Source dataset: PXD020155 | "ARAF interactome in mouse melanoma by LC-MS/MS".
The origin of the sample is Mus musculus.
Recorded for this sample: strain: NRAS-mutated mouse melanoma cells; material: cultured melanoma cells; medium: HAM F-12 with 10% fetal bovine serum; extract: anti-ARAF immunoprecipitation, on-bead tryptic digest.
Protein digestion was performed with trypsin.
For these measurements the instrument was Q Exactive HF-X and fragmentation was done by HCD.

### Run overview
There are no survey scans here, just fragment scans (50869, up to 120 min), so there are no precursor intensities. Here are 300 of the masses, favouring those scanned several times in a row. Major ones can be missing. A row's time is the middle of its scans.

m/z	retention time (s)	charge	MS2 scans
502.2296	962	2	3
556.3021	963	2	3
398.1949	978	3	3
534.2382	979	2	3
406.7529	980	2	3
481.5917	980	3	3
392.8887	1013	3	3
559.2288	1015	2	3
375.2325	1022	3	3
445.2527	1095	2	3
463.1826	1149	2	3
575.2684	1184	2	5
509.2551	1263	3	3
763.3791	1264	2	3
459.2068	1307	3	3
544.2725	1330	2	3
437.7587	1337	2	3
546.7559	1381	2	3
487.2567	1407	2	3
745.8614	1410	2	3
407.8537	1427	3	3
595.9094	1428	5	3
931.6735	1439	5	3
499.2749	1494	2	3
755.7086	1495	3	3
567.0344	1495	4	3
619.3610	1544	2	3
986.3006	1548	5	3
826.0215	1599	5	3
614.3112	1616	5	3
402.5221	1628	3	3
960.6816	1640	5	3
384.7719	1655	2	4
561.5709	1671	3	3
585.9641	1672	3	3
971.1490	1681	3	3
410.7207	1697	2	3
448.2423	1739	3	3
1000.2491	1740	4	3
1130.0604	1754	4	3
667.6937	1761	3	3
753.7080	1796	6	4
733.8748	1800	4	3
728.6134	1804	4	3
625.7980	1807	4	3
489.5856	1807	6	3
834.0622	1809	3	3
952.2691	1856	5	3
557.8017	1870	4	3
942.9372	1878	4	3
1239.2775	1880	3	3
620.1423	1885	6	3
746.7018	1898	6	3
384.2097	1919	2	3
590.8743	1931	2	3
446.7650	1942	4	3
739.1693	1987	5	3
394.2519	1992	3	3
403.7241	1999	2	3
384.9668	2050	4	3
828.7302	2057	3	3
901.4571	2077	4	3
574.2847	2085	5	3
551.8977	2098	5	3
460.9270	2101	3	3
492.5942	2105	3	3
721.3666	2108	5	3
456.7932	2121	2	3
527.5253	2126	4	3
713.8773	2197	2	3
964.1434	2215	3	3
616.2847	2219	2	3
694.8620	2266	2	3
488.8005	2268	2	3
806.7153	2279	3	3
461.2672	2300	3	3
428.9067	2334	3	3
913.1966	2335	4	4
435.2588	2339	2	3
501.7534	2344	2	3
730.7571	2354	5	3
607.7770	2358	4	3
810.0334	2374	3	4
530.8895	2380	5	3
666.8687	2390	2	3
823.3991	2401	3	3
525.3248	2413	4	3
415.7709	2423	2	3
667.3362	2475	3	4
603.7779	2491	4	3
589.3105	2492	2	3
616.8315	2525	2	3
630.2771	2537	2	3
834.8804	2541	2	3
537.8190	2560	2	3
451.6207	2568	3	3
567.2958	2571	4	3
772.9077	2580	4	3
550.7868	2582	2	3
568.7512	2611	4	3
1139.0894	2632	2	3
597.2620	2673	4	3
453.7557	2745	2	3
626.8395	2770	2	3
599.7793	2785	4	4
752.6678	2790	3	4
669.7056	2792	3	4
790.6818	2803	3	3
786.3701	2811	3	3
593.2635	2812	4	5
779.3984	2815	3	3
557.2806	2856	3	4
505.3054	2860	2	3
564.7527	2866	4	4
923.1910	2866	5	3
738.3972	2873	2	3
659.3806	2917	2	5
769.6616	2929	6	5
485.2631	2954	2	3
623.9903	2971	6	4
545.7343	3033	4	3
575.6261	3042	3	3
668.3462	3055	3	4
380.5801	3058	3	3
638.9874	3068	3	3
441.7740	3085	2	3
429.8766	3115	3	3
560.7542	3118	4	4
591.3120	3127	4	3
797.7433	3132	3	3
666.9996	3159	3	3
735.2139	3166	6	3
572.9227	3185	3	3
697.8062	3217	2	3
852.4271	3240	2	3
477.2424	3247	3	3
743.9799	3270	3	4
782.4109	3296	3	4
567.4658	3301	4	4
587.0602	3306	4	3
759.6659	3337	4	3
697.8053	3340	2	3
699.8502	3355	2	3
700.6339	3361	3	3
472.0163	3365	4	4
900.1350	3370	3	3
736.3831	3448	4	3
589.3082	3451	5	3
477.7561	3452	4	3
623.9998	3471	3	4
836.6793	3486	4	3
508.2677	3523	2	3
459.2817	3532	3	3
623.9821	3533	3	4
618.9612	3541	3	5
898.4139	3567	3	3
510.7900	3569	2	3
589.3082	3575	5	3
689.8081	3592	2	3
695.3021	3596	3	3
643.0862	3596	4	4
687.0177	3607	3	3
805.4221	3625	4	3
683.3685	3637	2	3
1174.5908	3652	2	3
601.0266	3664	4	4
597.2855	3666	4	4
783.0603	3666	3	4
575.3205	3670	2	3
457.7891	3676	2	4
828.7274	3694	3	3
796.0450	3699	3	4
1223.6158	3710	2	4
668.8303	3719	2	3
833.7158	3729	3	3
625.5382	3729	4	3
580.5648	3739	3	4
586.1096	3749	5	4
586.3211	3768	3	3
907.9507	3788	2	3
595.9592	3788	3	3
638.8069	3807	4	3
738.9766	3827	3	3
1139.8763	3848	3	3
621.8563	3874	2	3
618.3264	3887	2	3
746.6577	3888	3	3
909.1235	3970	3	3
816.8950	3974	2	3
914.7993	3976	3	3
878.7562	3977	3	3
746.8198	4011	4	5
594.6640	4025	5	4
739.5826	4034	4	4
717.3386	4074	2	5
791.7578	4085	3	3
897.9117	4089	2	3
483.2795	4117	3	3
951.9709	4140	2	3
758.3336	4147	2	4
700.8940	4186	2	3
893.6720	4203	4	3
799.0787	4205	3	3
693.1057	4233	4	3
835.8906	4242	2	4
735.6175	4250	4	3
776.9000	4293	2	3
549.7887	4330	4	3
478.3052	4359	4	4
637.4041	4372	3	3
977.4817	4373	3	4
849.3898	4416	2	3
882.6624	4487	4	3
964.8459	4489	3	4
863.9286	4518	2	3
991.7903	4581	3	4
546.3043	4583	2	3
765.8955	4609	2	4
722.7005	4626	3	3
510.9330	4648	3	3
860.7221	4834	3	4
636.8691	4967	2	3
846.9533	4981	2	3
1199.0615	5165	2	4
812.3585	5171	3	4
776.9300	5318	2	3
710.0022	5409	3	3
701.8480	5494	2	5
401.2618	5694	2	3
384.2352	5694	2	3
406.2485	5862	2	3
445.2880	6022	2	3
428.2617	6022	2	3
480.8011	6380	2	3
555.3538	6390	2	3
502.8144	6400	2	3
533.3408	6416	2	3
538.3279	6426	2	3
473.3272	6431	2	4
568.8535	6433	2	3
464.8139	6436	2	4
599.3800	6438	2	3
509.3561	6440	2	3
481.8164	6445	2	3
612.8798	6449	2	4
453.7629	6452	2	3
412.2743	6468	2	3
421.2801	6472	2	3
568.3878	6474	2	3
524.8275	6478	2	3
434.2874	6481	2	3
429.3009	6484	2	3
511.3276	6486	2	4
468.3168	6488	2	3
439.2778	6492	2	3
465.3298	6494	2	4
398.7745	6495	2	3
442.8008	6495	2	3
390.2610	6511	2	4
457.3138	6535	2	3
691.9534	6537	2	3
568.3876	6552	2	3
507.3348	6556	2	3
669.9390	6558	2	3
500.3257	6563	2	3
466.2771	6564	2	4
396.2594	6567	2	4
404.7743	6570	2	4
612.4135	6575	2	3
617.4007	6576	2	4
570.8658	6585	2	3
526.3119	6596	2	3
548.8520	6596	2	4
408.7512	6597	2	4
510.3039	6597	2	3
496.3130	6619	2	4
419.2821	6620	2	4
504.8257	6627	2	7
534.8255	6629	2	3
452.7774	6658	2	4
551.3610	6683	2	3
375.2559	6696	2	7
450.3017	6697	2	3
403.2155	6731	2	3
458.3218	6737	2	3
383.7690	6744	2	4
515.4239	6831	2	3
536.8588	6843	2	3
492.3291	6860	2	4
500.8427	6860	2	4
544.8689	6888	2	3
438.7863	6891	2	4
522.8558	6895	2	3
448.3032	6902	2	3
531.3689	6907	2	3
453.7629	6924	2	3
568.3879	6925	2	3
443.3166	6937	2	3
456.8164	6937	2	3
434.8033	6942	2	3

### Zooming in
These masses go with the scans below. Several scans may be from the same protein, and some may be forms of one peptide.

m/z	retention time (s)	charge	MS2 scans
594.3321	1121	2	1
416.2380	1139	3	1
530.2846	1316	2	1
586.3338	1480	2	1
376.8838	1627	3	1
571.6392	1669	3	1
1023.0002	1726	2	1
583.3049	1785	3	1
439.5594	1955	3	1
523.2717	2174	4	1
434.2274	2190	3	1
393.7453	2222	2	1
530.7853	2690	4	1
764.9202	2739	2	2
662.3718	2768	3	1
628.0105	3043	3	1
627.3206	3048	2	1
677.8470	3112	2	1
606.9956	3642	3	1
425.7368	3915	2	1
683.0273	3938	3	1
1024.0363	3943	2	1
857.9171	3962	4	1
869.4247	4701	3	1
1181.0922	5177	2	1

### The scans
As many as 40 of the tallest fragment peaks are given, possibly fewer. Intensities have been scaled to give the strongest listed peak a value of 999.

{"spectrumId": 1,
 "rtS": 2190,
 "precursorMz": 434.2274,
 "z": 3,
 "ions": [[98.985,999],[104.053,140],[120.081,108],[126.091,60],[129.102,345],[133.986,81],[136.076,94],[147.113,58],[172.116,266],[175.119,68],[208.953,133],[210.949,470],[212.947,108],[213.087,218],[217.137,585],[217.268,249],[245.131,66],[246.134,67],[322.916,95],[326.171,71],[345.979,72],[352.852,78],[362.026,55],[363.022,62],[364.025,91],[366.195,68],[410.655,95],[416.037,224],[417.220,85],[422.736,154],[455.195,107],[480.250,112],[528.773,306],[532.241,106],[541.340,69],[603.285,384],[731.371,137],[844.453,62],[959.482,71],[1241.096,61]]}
Assigned peaks: 175.12 is y1 +R | 417.22 is y3 +NQ | 532.24 is y4 +D | 603.29 is y5 +A | 731.37 is y6 +K | 366.20 is y6^2 | 844.45 is y7 +L | 422.74 is y7^2 | 959.48 is y8 +D | 480.25 is y8^2 | 528.77 is y9^2 +P | 352.85 is y9^3 | 245.13 is b2 +ML | 217.14 is a2 | 326.17 is internal LPD | 104.05 is M immonium
Peptide candidates:
1. MLPDLKADNQR | 99%

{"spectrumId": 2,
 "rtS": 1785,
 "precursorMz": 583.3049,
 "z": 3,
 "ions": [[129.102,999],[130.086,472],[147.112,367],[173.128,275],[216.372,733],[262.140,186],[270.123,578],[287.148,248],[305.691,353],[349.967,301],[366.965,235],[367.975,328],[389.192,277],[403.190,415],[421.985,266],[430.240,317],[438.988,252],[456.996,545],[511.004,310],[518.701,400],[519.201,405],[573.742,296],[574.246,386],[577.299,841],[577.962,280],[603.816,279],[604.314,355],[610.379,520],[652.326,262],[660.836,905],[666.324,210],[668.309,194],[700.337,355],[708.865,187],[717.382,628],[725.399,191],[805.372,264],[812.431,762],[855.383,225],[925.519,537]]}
Assigned peaks: 147.11 is y1 +K | 610.38 is y5 | 305.69 is y5^2 | 725.40 is y6 +D | 812.43 is y7 +S | 925.52 is y8 +I | 603.82 is y11^2 +SGH | 660.84 is y12^2 +N | 717.38 is y13^2 +L | 129.10 is y1-H2O | 130.09 is y1-NH3 | 652.33 is y12-NH3^2 | 708.87 is y13-NH3^2 | 668.31 is b6-H2O | 805.37 is b7-H2O | 403.19 is b7-H2O^2 | 287.15 is a2 | 577.30 is p-H2O^3 | 604.31 is y11^2+i
Peptide candidates:
1. QWLNSGHISDVRHAK | 99%

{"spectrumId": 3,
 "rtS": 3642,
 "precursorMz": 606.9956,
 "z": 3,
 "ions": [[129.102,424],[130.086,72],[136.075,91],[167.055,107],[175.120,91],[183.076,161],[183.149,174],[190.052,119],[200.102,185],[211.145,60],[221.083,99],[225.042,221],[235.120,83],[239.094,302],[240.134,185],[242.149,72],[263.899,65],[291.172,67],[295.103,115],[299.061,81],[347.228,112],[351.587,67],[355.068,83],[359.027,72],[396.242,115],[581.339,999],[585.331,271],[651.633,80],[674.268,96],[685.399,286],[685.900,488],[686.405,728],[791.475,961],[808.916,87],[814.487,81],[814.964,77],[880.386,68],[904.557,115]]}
Assigned peaks: 347.23 is y3 +SLK | 581.34 is y5 +PH | 291.17 is y5^2 | 791.48 is y7 +PI | 396.24 is y7^2 | 904.56 is y8 +I | 200.10 is b2 +AQ | 674.27 is b7 | 129.10 is y1-H2O | 130.09 is y1-NH3 | 183.08 is b2-NH3
Peptide candidates:
1. AQNGDSTLQIPIPHSLK | 90%

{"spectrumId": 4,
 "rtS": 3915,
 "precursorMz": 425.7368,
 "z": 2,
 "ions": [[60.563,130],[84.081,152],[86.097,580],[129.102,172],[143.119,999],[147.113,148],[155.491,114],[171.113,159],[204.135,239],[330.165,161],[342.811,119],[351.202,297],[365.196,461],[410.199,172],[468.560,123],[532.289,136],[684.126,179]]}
Assigned peaks: 147.11 is y1 +K | 204.14 is y2 +G | 351.20 is y3 +F | 171.11 is b2 +GL | 129.10 is y1-H2O | 143.12 is a2 | 330.17 is internal LTD | 84.08 is K-NH3 immonium | 86.10 is L/I immonium
Peptide candidates:
1. GLTDIFGK | 75%

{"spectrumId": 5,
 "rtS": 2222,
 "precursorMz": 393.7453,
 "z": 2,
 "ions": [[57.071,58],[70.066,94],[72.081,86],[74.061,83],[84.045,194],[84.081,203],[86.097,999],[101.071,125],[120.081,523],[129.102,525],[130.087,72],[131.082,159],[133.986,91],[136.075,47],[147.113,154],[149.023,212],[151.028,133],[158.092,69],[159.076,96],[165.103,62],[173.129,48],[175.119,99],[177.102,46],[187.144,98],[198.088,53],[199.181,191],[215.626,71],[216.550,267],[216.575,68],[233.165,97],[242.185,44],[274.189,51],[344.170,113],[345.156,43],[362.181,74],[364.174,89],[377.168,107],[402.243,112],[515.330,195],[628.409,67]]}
Assigned peaks: 175.12 is y1 +R | 274.19 is y2 +V | 402.24 is y3 +Q | 515.33 is y4 +L | 628.41 is y5 +I | 159.08 is b2 +SA | 158.09 is y1-NH3 | 131.08 is a2 | 72.08 is V immonium | 84.05 is Q-NH3 immonium | 86.10 is L/I immonium | 101.07 is Q immonium
Peptide candidates:
1. SAILQVR | 98%

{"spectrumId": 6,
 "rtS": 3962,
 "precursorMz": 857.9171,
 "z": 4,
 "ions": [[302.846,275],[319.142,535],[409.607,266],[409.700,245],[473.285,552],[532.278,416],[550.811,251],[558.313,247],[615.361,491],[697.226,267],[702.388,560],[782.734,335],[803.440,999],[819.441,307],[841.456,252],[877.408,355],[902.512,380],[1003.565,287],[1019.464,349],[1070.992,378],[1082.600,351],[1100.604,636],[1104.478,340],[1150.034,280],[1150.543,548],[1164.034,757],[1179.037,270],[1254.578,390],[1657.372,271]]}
Assigned peaks: 473.29 is y4 | 615.36 is y6 +AA | 702.39 is y7 +S | 803.44 is y8 +T | 902.51 is y9 +V | 1003.57 is y10 +T | 1100.60 is y11 +P | 550.81 is y11^2 | 1070.99 is b20^2 | 1082.60 is y11-H2O | 1019.46 is b9-H2O
Peptide candidates:
1. SCSFGRRQDDLISCSVPSTTSTPTVTSAAGLQR | 90%

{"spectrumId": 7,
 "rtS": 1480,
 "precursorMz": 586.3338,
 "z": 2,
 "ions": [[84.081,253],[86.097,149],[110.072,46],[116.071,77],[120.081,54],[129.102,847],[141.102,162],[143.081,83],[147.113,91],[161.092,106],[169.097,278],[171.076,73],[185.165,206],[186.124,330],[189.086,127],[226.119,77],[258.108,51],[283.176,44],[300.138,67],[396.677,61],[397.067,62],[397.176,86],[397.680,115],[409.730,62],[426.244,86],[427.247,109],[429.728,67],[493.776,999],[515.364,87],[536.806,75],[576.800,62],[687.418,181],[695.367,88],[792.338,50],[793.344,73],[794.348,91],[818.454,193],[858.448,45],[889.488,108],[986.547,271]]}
Assigned peaks: 147.11 is y1 +K | 515.36 is y4 +VLR | 687.42 is y6 +GD | 818.45 is y7 +M | 409.73 is y7^2 | 889.49 is y8 +A | 986.55 is y9 +P | 493.78 is y9^2 | 186.12 is b2 +GK | 283.18 is b3 +P | 129.10 is y1-H2O | 169.10 is b2-NH3 | 300.14 is internal PAM | 84.08 is K-NH3 immonium | 86.10 is L/I immonium
Peptide candidates:
1. GKPAMGDVLRK | 99%

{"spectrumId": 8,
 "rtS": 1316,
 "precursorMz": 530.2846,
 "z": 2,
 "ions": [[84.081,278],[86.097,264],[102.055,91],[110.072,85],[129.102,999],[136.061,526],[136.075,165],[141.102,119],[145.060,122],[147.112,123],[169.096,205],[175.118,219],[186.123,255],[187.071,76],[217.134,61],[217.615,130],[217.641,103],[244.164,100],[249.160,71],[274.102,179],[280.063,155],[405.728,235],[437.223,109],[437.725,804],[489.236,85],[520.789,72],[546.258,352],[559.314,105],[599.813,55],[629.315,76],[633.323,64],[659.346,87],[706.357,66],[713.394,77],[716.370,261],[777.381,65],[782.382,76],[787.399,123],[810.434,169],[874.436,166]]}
Relative to scan 7, this peptide measures about 112.10 Da lighter. The peaks in common include that scan's b2. Moved by the same mass, divided by the ion's charge: that scan's y7 to 706.36 (y6 here), y8 to 777.38 (y7 here), y9 to 874.44 (y8 here), y9^2 to 437.73 (y8^2 here).
Assigned peaks: 175.12 is y1 +R | 559.31 is y5 | 706.36 is y6 +M(ox) | 777.38 is y7 +A | 874.44 is y8 +P | 437.73 is y8^2 | 186.12 is b2 +GK | 713.39 is y7-CH4SO | 405.73 is y8-CH4SO^2 | 169.10 is b2-NH3 | 84.08 is K-NH3 immonium | 86.10 is L/I immonium
Peptide candidates:
1. GKPAM(ox)GDVLR | 99%
Likely also present: SGEAGLGGQER/2 at m/z 530.75, with 145.06 is b2 | 274.10 is b3 | 489.24 is y4 | 546.26 is y5 | 659.35 is y6 | 716.37 is y7 | 787.40 is y8

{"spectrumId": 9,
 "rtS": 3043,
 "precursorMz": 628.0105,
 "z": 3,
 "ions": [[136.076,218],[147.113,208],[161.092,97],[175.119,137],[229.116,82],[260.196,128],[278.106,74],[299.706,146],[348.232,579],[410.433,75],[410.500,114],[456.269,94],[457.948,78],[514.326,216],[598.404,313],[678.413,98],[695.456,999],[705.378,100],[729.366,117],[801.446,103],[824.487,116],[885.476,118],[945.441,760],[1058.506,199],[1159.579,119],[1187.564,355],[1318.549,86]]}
Assigned peaks: 175.12 is y1 +R | 598.40 is y5 | 299.71 is y5^2 | 695.46 is y6 +P | 348.23 is y6^2 | 824.49 is y7 +E | 456.27 is b3 +RWI | 729.37 is b6 +GSE | 945.44 is b8 +TD | 1187.56 is b10 +LE | 1159.58 is a10 | 229.12 is internal DL
Peptide candidates:
1. RWIGSETDLEPPVVKR | 90%

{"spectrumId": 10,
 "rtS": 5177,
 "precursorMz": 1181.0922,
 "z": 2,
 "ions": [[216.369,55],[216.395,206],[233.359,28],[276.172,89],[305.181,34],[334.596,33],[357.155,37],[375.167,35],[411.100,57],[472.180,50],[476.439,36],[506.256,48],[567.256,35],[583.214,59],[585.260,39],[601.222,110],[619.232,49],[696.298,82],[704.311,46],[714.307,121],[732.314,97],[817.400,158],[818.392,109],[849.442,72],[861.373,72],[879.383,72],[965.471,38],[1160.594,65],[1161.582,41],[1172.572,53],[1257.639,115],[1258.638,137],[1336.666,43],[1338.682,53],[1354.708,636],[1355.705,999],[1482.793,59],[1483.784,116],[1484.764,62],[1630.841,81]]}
Assigned peaks: 305.18 is y3 +SAK | 506.26 is y5 +NS | 817.40 is y8 +PVD | 1160.59 is y11 +PVF | 1257.64 is y12 +P | 1354.71 is y13 +P | 1482.79 is y14 +K | 619.23 is b5 | 732.31 is b6 +L | 879.38 is b7 +F | 1336.67 is y13-H2O | 601.22 is b5-H2O | 714.31 is b6-H2O | 861.37 is b7-H2O | 1172.57 is p-NH3^2 | 276.17 is internal FK | 357.16 is internal SWT-H2O | 375.17 is internal SWT | 1258.64 is y12+i | 1355.71 is y13+i
Peptide candidates:
1. EDSWTLFKPPPVFPVDNSSAK | 90%

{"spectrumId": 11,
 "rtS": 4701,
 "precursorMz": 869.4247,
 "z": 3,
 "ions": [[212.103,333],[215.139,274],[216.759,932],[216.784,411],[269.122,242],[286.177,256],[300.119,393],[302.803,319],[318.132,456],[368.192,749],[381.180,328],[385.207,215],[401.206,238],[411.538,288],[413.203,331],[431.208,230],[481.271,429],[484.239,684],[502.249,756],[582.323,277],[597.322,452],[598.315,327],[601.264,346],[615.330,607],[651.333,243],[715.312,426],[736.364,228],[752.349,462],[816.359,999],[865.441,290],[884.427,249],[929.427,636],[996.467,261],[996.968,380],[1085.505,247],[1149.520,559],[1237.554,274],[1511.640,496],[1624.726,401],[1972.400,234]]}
Assigned peaks: 381.18 is y3 +M(ox)SK | 601.26 is y5 +GY | 715.31 is y6 +N | 816.36 is y7 +T | 929.43 is y8 +I | 1149.52 is y10 +GY | 1511.64 is y14 | 1624.73 is y15 +I | 996.47 is y19^2 | 318.13 is b3 +TDT | 431.21 is b4 +I | 502.25 is b5 +A | 615.33 is b6 +I | 300.12 is b3-H2O | 413.20 is b4-H2O | 484.24 is b5-H2O | 597.32 is b6-H2O | 865.44 is b9-H2O | 212.10 is internal PN | 215.14 is internal TI | 269.12 is internal PNG | 286.18 is internal TIA | 368.19 is internal PNGV | 582.32 is internal PNGVIT | 996.97 is y19^2+i
Peptide candidates:
1. TDTIAIPNGVITSSSGYITNGYM(ox)SK | 99%

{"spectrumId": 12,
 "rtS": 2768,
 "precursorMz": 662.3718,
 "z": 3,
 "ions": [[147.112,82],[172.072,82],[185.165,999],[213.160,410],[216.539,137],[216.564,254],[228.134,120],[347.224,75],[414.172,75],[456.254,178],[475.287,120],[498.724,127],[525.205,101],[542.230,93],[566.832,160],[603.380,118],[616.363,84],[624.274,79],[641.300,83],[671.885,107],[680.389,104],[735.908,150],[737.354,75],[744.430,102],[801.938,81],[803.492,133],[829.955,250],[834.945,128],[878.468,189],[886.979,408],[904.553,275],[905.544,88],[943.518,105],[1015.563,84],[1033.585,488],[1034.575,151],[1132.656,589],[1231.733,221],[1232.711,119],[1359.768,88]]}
Assigned peaks: 147.11 is y1 +K | 347.22 is y3 +TV | 475.29 is y4 +Q | 603.38 is y5 +K | 803.49 is y7 +SL | 904.55 is y8 +T | 1033.59 is y9 +E | 1132.66 is y10 +V | 566.83 is y10^2 | 1231.73 is y11 +V | 616.36 is y11^2 | 1359.77 is y12 +Q | 680.39 is y12^2 | 744.43 is y13^2 +Q | 829.96 is y15^2 +GN | 886.98 is y16^2 +N | 943.52 is y17^2 +L | 213.16 is b2 +VL | 1015.56 is y9-H2O | 671.89 is y12-NH3^2 | 735.91 is y13-NH3^2 | 878.47 is y16-NH3^2 | 737.35 is b7-NH3 | 185.17 is a2 | 172.07 is internal NG | 228.13 is internal LN | 414.17 is internal NGNQ
Peptide candidates:
1. VLNGNQQVVETSLKQTVK | 99%

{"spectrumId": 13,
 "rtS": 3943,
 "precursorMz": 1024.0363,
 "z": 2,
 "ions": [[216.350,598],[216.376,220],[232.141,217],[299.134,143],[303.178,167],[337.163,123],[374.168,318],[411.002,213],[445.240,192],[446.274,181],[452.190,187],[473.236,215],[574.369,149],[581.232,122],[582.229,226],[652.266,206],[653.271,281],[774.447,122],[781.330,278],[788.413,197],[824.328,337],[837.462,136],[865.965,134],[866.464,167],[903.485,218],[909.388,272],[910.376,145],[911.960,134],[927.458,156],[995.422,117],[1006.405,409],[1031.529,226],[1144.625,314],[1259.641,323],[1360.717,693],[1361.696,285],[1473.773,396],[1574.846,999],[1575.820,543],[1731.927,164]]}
Assigned peaks: 232.14 is y2 +GR | 446.27 is y4 +TI | 574.37 is y5 +K | 774.45 is y7 +AE | 903.49 is y8 +E | 1031.53 is y9 +Q | 1144.63 is y10 +L | 1259.64 is y11 +D | 1360.72 is y12 +T | 1473.77 is y13 +L | 1574.85 is y14 +T | 837.46 is y15^2 +V | 865.97 is y16^2 +G | 374.17 is b4 | 473.24 is b5 +V | 788.41 is b8 +TLT | 299.13 is b3-H2O | 445.24 is a5 | 866.46 is y16^2+i
Peptide candidates:
1. STQGVTLTDLQEAEKTIGR | 99%

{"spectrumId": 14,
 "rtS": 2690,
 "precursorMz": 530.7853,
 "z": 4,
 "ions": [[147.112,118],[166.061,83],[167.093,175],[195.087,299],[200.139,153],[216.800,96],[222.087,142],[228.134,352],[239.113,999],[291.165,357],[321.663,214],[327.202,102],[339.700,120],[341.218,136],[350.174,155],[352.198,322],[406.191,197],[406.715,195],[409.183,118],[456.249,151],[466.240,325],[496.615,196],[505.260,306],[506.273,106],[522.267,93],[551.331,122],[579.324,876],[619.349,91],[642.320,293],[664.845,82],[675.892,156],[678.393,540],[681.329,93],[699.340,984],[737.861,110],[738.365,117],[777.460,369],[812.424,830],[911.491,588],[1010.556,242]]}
Assigned peaks: 678.39 is y5 | 339.70 is y5^2 | 699.34 is b7 | 812.42 is b8 +L | 911.49 is b9 +V | 1010.56 is b10 +V | 681.33 is b7-H2O
Peptide candidates:
1. DSSQAIPLVVESCIRFISR | 35%

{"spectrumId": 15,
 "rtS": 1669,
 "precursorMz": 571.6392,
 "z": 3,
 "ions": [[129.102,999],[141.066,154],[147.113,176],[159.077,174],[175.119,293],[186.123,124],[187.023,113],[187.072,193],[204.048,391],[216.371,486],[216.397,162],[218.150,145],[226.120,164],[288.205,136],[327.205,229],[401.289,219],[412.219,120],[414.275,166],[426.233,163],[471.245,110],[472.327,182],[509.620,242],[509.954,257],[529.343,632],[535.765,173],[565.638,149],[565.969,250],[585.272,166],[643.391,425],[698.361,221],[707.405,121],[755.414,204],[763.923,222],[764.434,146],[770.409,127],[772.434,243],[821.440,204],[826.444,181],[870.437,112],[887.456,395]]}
Assigned peaks: 175.12 is y1 +R | 288.21 is y2 +I | 401.29 is y3 +L | 472.33 is y4 +A | 529.34 is y5 +G | 643.39 is y6 +N | 772.43 is y7 +E | 887.46 is y8 +D | 763.92 is y13^2 | 509.62 is y13^3 | 821.44 is y14^2 +D | 187.07 is b2 +AD | 585.27 is b5 +NQR | 698.36 is b6 +L | 471.25 is b8^2 +KD | 535.77 is b9^2 +E | 755.41 is y7-NH3 | 870.44 is y8-NH3 | 159.08 is a2 | 565.64 is p-H2O^3 | 565.97 is p-NH3^3 | 509.95 is y13^3+i
Peptide candidates:
1. ADNQRLKDENGALIR | 99%

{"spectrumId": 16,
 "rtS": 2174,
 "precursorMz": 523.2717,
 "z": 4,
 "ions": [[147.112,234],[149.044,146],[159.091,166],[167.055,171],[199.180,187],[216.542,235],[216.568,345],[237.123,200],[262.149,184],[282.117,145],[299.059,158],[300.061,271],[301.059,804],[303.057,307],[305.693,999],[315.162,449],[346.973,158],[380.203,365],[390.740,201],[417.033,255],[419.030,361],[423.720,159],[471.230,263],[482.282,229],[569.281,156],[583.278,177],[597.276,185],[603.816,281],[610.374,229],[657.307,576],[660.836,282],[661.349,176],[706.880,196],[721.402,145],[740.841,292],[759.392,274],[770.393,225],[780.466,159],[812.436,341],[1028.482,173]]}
Against scan 2, the neutral mass is about 342.16 Da heavier. The peaks in common include scan 2's y1, y5, y5^2, y7, y11^2 and y12^2.
Assigned peaks: 147.11 is y1 +K | 610.37 is y5 | 305.69 is y5^2 | 812.44 is y7 +SD | 603.82 is y11^2 | 660.84 is y12^2 +N | 471.23 is b4 | 657.31 is b5 +W | 770.39 is b6 +L | 1028.48 is b9 +NSG | 583.28 is b10^2 +H | 740.84 is b13^2 +ISD | 282.12 is internal SGH | 159.09 is W immonium
Peptide candidates:
1. DARQWLNSGHISDVRHAK | 99%

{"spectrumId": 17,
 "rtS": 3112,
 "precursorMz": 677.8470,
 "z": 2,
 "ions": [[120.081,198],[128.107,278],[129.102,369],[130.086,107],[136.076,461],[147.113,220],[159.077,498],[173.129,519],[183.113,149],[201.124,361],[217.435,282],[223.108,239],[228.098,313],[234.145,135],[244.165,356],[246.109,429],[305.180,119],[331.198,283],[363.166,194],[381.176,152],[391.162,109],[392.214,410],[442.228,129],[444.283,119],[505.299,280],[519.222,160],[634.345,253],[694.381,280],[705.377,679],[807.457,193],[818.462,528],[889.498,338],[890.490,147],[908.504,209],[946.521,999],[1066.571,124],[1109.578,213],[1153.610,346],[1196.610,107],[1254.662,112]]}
Assigned peaks: 147.11 is y1 +K | 234.15 is y2 +S | 305.18 is y3 +A | 392.21 is y4 +S | 505.30 is y5 +I | 634.35 is y6 +E | 705.38 is y7 +A | 818.46 is y8 +L | 889.50 is y9 +A | 946.52 is y10 +G | 1109.58 is y11 +Y | 1196.61 is y12 +S | 159.08 is b2 +TG | 246.11 is b3 +S | 129.10 is y1-H2O | 130.09 is y1-NH3 | 228.10 is b3-H2O | 391.16 is b4-H2O | 519.22 is b6-H2O | 136.08 is Y immonium
Peptide candidates:
1. TGSYGALAEISASK | 99%
Likely also present: VTSGTTLSYLSPK/2 at m/z 677.37, with 201.12 is b2 | 244.17 is y2 | 331.20 is y3 | 444.28 is y4 | 694.38 is y6 | 807.46 is y7 | 908.50 is y8 | 1066.57 is y10 | 1153.61 is y11 | 1254.66 is y12

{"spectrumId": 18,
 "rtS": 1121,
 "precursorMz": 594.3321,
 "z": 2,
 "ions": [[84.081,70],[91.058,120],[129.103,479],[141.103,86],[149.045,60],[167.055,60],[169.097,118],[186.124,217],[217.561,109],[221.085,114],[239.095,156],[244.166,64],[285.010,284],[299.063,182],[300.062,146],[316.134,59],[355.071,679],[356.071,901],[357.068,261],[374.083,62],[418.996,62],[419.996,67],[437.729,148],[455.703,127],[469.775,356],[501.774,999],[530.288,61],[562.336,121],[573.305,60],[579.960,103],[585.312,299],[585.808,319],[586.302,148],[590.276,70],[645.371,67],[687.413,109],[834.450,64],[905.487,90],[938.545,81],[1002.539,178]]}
Compared with scan 7, this peptide measures about 16.00 Da heavier. Shared peaks include that scan's b2 and y6. Moved by the same mass, divided by the ion's charge: that scan's y7 to 834.45, y8 to 905.49, y9 to 1002.54, y9^2 to 501.77.
Assigned peaks: 687.41 is y6 | 834.45 is y7 +M(ox) | 905.49 is y8 +A | 1002.54 is y9 +P | 501.77 is y9^2 | 186.12 is b2 +GK | 129.10 is y1-H2O | 938.55 is y9-CH4SO | 469.78 is y9-CH4SO^2 | 169.10 is b2-NH3 | 562.34 is p-CH4SO^2 | 316.13 is internal PAM(ox) | 84.08 is K-NH3 immonium
Peptide candidates:
1. GKPAM(ox)GDVLRK | 90%

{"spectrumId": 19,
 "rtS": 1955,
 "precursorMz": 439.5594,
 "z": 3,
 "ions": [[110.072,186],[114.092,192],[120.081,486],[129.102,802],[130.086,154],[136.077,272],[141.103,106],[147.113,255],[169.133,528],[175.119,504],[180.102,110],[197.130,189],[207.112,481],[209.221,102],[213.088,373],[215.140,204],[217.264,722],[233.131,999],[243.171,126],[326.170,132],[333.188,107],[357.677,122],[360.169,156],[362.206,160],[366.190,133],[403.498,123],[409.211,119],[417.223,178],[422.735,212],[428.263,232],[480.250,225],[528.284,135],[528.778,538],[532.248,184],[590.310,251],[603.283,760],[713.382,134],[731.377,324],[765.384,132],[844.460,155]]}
Relative to scan 1, this peptide measures about 16.00 Da heavier. The peaks in common include that scan's y4, y5, y6, y6^2, y7, y7^2, y8^2 and y9^2.
Assigned peaks: 175.12 is y1 +R | 417.22 is y3 +NQ | 532.25 is y4 +D | 603.28 is y5 +A | 731.38 is y6 +K | 366.19 is y6^2 | 844.46 is y7 +L | 422.74 is y7^2 | 480.25 is y8^2 +D | 528.78 is y9^2 +P | 357.68 is y6-NH3^2 | 197.13 is b2-CH4SO | 409.21 is b4-CH4SO | 233.13 is a2 | 326.17 is internal LPD
Peptide candidates:
1. M(ox)LPDLKADNQR | 99%

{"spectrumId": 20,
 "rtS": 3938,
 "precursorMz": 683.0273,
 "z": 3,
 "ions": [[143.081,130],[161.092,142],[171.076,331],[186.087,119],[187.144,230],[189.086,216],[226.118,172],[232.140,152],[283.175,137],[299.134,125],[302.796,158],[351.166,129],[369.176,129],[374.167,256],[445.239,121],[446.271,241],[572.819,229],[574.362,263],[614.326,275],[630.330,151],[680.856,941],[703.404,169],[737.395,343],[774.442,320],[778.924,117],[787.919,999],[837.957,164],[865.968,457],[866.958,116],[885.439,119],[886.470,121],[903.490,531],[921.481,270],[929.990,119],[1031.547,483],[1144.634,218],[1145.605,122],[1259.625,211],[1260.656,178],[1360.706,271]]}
Same neutral mass as scan 13, in a different charge state and at about the same time. The peaks in common include that scan's y4, y5, y7, y8, y9, y10, y12 and y16^2.
Assigned peaks: 232.14 is y2 +GR | 446.27 is y4 +TI | 574.36 is y5 +K | 703.40 is y6 +E | 774.44 is y7 +A | 903.49 is y8 +E | 1031.55 is y9 +Q | 1144.63 is y10 +L | 572.82 is y10^2 | 630.33 is y11^2 +D | 1360.71 is y12 +T | 680.86 is y12^2 | 737.40 is y13^2 +L | 787.92 is y14^2 +T | 865.97 is y16^2 +GV | 929.99 is y17^2 +Q | 189.09 is b2 +ST | 374.17 is b4 +QG | 886.47 is y8-NH3 | 778.92 is y14-H2O^2 | 921.48 is y17-NH3^2 | 171.08 is b2-H2O | 299.13 is b3-H2O | 885.44 is b9-H2O | 161.09 is a2 | 186.09 is internal QG
Peptide candidates:
1. STQGVTLTDLQEAEKTIGR | 99%

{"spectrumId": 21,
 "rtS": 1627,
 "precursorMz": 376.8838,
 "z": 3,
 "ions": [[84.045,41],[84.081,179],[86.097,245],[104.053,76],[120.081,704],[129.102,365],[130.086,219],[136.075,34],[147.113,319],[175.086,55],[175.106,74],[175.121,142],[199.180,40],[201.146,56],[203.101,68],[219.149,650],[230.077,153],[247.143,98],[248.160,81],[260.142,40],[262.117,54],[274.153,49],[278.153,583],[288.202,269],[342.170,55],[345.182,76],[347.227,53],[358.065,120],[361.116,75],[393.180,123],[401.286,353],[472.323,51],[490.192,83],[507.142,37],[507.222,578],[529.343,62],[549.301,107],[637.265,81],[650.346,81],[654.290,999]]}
Compared with scan 15, this peptide measures about 584.27 Da lighter. The peaks in common include scan 15's y1, y2, y3, y4 and y5.
Assigned peaks: 175.12 is y1 +R | 288.20 is y2 +I | 401.29 is y3 +L | 201.15 is y3^2 | 472.32 is y4 +A | 529.34 is y5 +G | 84.05 is E-H2O immonium | 84.08 is K-NH3 immonium | 86.10 is L/I immonium
Peptide candidates:
1. LKDENGALIR | 99%

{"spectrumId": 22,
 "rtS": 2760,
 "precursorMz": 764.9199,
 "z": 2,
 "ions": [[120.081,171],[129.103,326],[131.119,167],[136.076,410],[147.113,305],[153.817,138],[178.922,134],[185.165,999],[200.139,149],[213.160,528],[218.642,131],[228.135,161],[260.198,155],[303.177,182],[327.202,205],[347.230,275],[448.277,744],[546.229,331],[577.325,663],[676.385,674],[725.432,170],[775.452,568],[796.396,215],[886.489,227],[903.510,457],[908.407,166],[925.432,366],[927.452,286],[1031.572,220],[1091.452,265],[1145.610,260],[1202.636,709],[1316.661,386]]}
Relative to scan 12, this peptide measures about 456.27 Da lighter. The peaks in common include that scan's b2 and y1. Moved by the same mass: scan 12's y7 to 347.23 (y3 here), y8 to 448.28 (y4 here), y9 to 577.33 (y5 here), y10 to 676.39 (y6 here), y11 to 775.45 (y7 here).
Assigned peaks: 147.11 is y1 +K | 260.20 is y2 +L | 347.23 is y3 +S | 448.28 is y4 +T | 577.33 is y5 +E | 676.39 is y6 +V | 775.45 is y7 +V | 903.51 is y8 +Q | 1031.57 is y9 +Q | 1145.61 is y10 +N | 1202.64 is y11 +G | 1316.66 is y12 +N | 213.16 is b2 +VL | 327.20 is b3 +N | 129.10 is y1-H2O | 886.49 is y8-NH3 | 185.17 is a2 | 200.14 is internal LN-CO | 228.14 is internal LN
Peptide candidates:
1. VLNGNQQVVETSLK | 99%

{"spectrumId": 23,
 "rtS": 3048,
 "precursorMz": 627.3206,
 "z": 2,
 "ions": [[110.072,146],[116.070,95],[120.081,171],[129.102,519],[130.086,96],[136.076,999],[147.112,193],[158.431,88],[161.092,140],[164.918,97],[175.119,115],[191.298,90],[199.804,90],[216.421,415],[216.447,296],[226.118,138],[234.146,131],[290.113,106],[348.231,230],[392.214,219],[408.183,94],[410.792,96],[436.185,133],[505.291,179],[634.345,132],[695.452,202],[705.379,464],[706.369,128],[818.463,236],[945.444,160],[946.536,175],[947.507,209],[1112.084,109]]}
Relative to scan 17, the neutral mass is about 101.05 Da lighter. The peaks in common include scan 17's y1, y2, y4, y5, y6, y7, y8 and y10.
Assigned peaks: 147.11 is y1 +K | 234.15 is y2 +S | 392.21 is y4 +SA | 505.29 is y5 +I | 634.35 is y6 +E | 705.38 is y7 +A | 818.46 is y8 +L | 946.54 is y10 +GA | 436.19 is b5 | 129.10 is y1-H2O | 130.09 is y1-NH3 | 290.11 is b3-H2O | 136.08 is Y immonium
Peptide candidates:
1. GSYGALAEISASK | 99%

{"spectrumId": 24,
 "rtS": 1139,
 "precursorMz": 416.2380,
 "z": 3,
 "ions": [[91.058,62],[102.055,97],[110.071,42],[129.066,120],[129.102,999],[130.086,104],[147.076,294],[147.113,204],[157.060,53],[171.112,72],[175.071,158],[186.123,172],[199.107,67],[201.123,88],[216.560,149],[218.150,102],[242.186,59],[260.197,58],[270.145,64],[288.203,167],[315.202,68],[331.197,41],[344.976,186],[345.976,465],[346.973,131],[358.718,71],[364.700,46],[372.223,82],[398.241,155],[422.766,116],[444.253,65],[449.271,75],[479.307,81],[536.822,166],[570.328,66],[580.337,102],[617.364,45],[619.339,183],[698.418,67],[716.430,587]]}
Assigned peaks: 147.11 is y1 +K | 449.27 is y4 +SSK | 716.43 is y7 +PGL | 358.72 is y7^2 | 422.77 is y8^2 +K | 479.31 is y9^2 +I | 536.82 is y10^2 +D | 580.34 is y11^2 +S | 175.07 is b2 +SS | 129.10 is y1-H2O | 130.09 is y1-NH3 | 698.42 is y7-H2O | 157.06 is b2-H2O | 147.08 is a2 | 570.33 is internal PGLSSK
Peptide candidates:
1. SSDIKPGLSSKK | 99%

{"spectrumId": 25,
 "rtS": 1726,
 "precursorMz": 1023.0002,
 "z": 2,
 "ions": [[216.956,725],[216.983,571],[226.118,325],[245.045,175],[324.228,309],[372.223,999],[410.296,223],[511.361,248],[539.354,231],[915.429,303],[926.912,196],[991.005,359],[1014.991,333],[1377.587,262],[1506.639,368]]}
Assigned peaks: 372.22 is y3 +PQK | 1377.59 is y12 | 1506.64 is y13 +E | 915.43 is y16^2 +PLI | 539.35 is b5 | 511.36 is a5 | 324.23 is internal PLI
Peptide candidates:
1. KSPLIESTANM(ox)ENNQPQK | 60%

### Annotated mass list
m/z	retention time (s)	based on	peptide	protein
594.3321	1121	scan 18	GKPAM(ox)GDVLRK	Nufip2
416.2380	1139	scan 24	SSDIKPGLSSKK	Nufip2
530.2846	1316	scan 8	GKPAM(ox)GDVLR	Nufip2
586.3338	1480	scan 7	GKPAMGDVLRK	Nufip2
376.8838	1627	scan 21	LKDENGALIR	Ppp1r12a (or a close relative)
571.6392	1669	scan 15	ADNQRLKDENGALIR	Ppp1r12a
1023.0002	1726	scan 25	KSPLIESTANM(ox)ENNQPQK (uncertain)	Ppp1r12a, if the peptide is right
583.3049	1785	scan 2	QWLNSGHISDVRHAK	Ppp1r12a
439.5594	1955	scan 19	M(ox)LPDLKADNQR	Ppp1r12a
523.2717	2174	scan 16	DARQWLNSGHISDVRHAK	Ppp1r12a
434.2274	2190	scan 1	MLPDLKADNQR	Ppp1r12a
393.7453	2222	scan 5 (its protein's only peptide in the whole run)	SAILQVR	Nob1 (rests on one peptide)
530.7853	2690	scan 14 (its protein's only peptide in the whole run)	DSSQAIPLVVESCIRFISR (only a guess)	Srgap2, if the peptide is right (rests on one peptide)
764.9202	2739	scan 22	VLNGNQQVVETSLK	Nufip2
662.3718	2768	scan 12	VLNGNQQVVETSLKQTVK	Nufip2
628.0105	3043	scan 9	RWIGSETDLEPPVVKR	Ppp1r12a
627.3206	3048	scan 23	GSYGALAEISASK	Ppp1r12a
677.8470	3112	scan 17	TGSYGALAEISASK	Ppp1r12a
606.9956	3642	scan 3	AQNGDSTLQIPIPHSLK	Med23
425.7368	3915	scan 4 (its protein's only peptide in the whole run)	GLTDIFGK (uncertain)	Rassf8, if the peptide is right (rests on one peptide)
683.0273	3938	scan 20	STQGVTLTDLQEAEKTIGR	Ppp1r12a
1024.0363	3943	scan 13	STQGVTLTDLQEAEKTIGR	Ppp1r12a
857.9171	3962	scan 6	SCSFGRRQDDLISCSVPSTTSTPTVTSAAGLQR	Ppp1r12a
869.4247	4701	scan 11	TDTIAIPNGVITSSSGYITNGYM(ox)SK	Nufip2
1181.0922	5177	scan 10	EDSWTLFKPPPVFPVDNSSAK	Nufip2

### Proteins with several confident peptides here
- Scans 1, 2, 6, 9, 13, 15, 16, 17, 19, 20, 21 and 23: 10 peptides of Protein phosphatase 1 regulatory subunit 12A (Ppp1r12a, Q9DBR7). These scans cover residues 16-31, 180-197, 443-456, 552-584, 693-711 and 1002-1022 of its 1029 residues. 1 of the peptides could also come from a close relative. Scan 25 may belong here too.
- Scans 7, 8, 10, 11, 12, 18, 22 and 24: 7 peptides of FMR1-interacting protein NUFIP2 (Nufip2, Q5F2E7). These scans cover residues 124-141, 182-206, 292-314 and 331-351 of its 692 residues.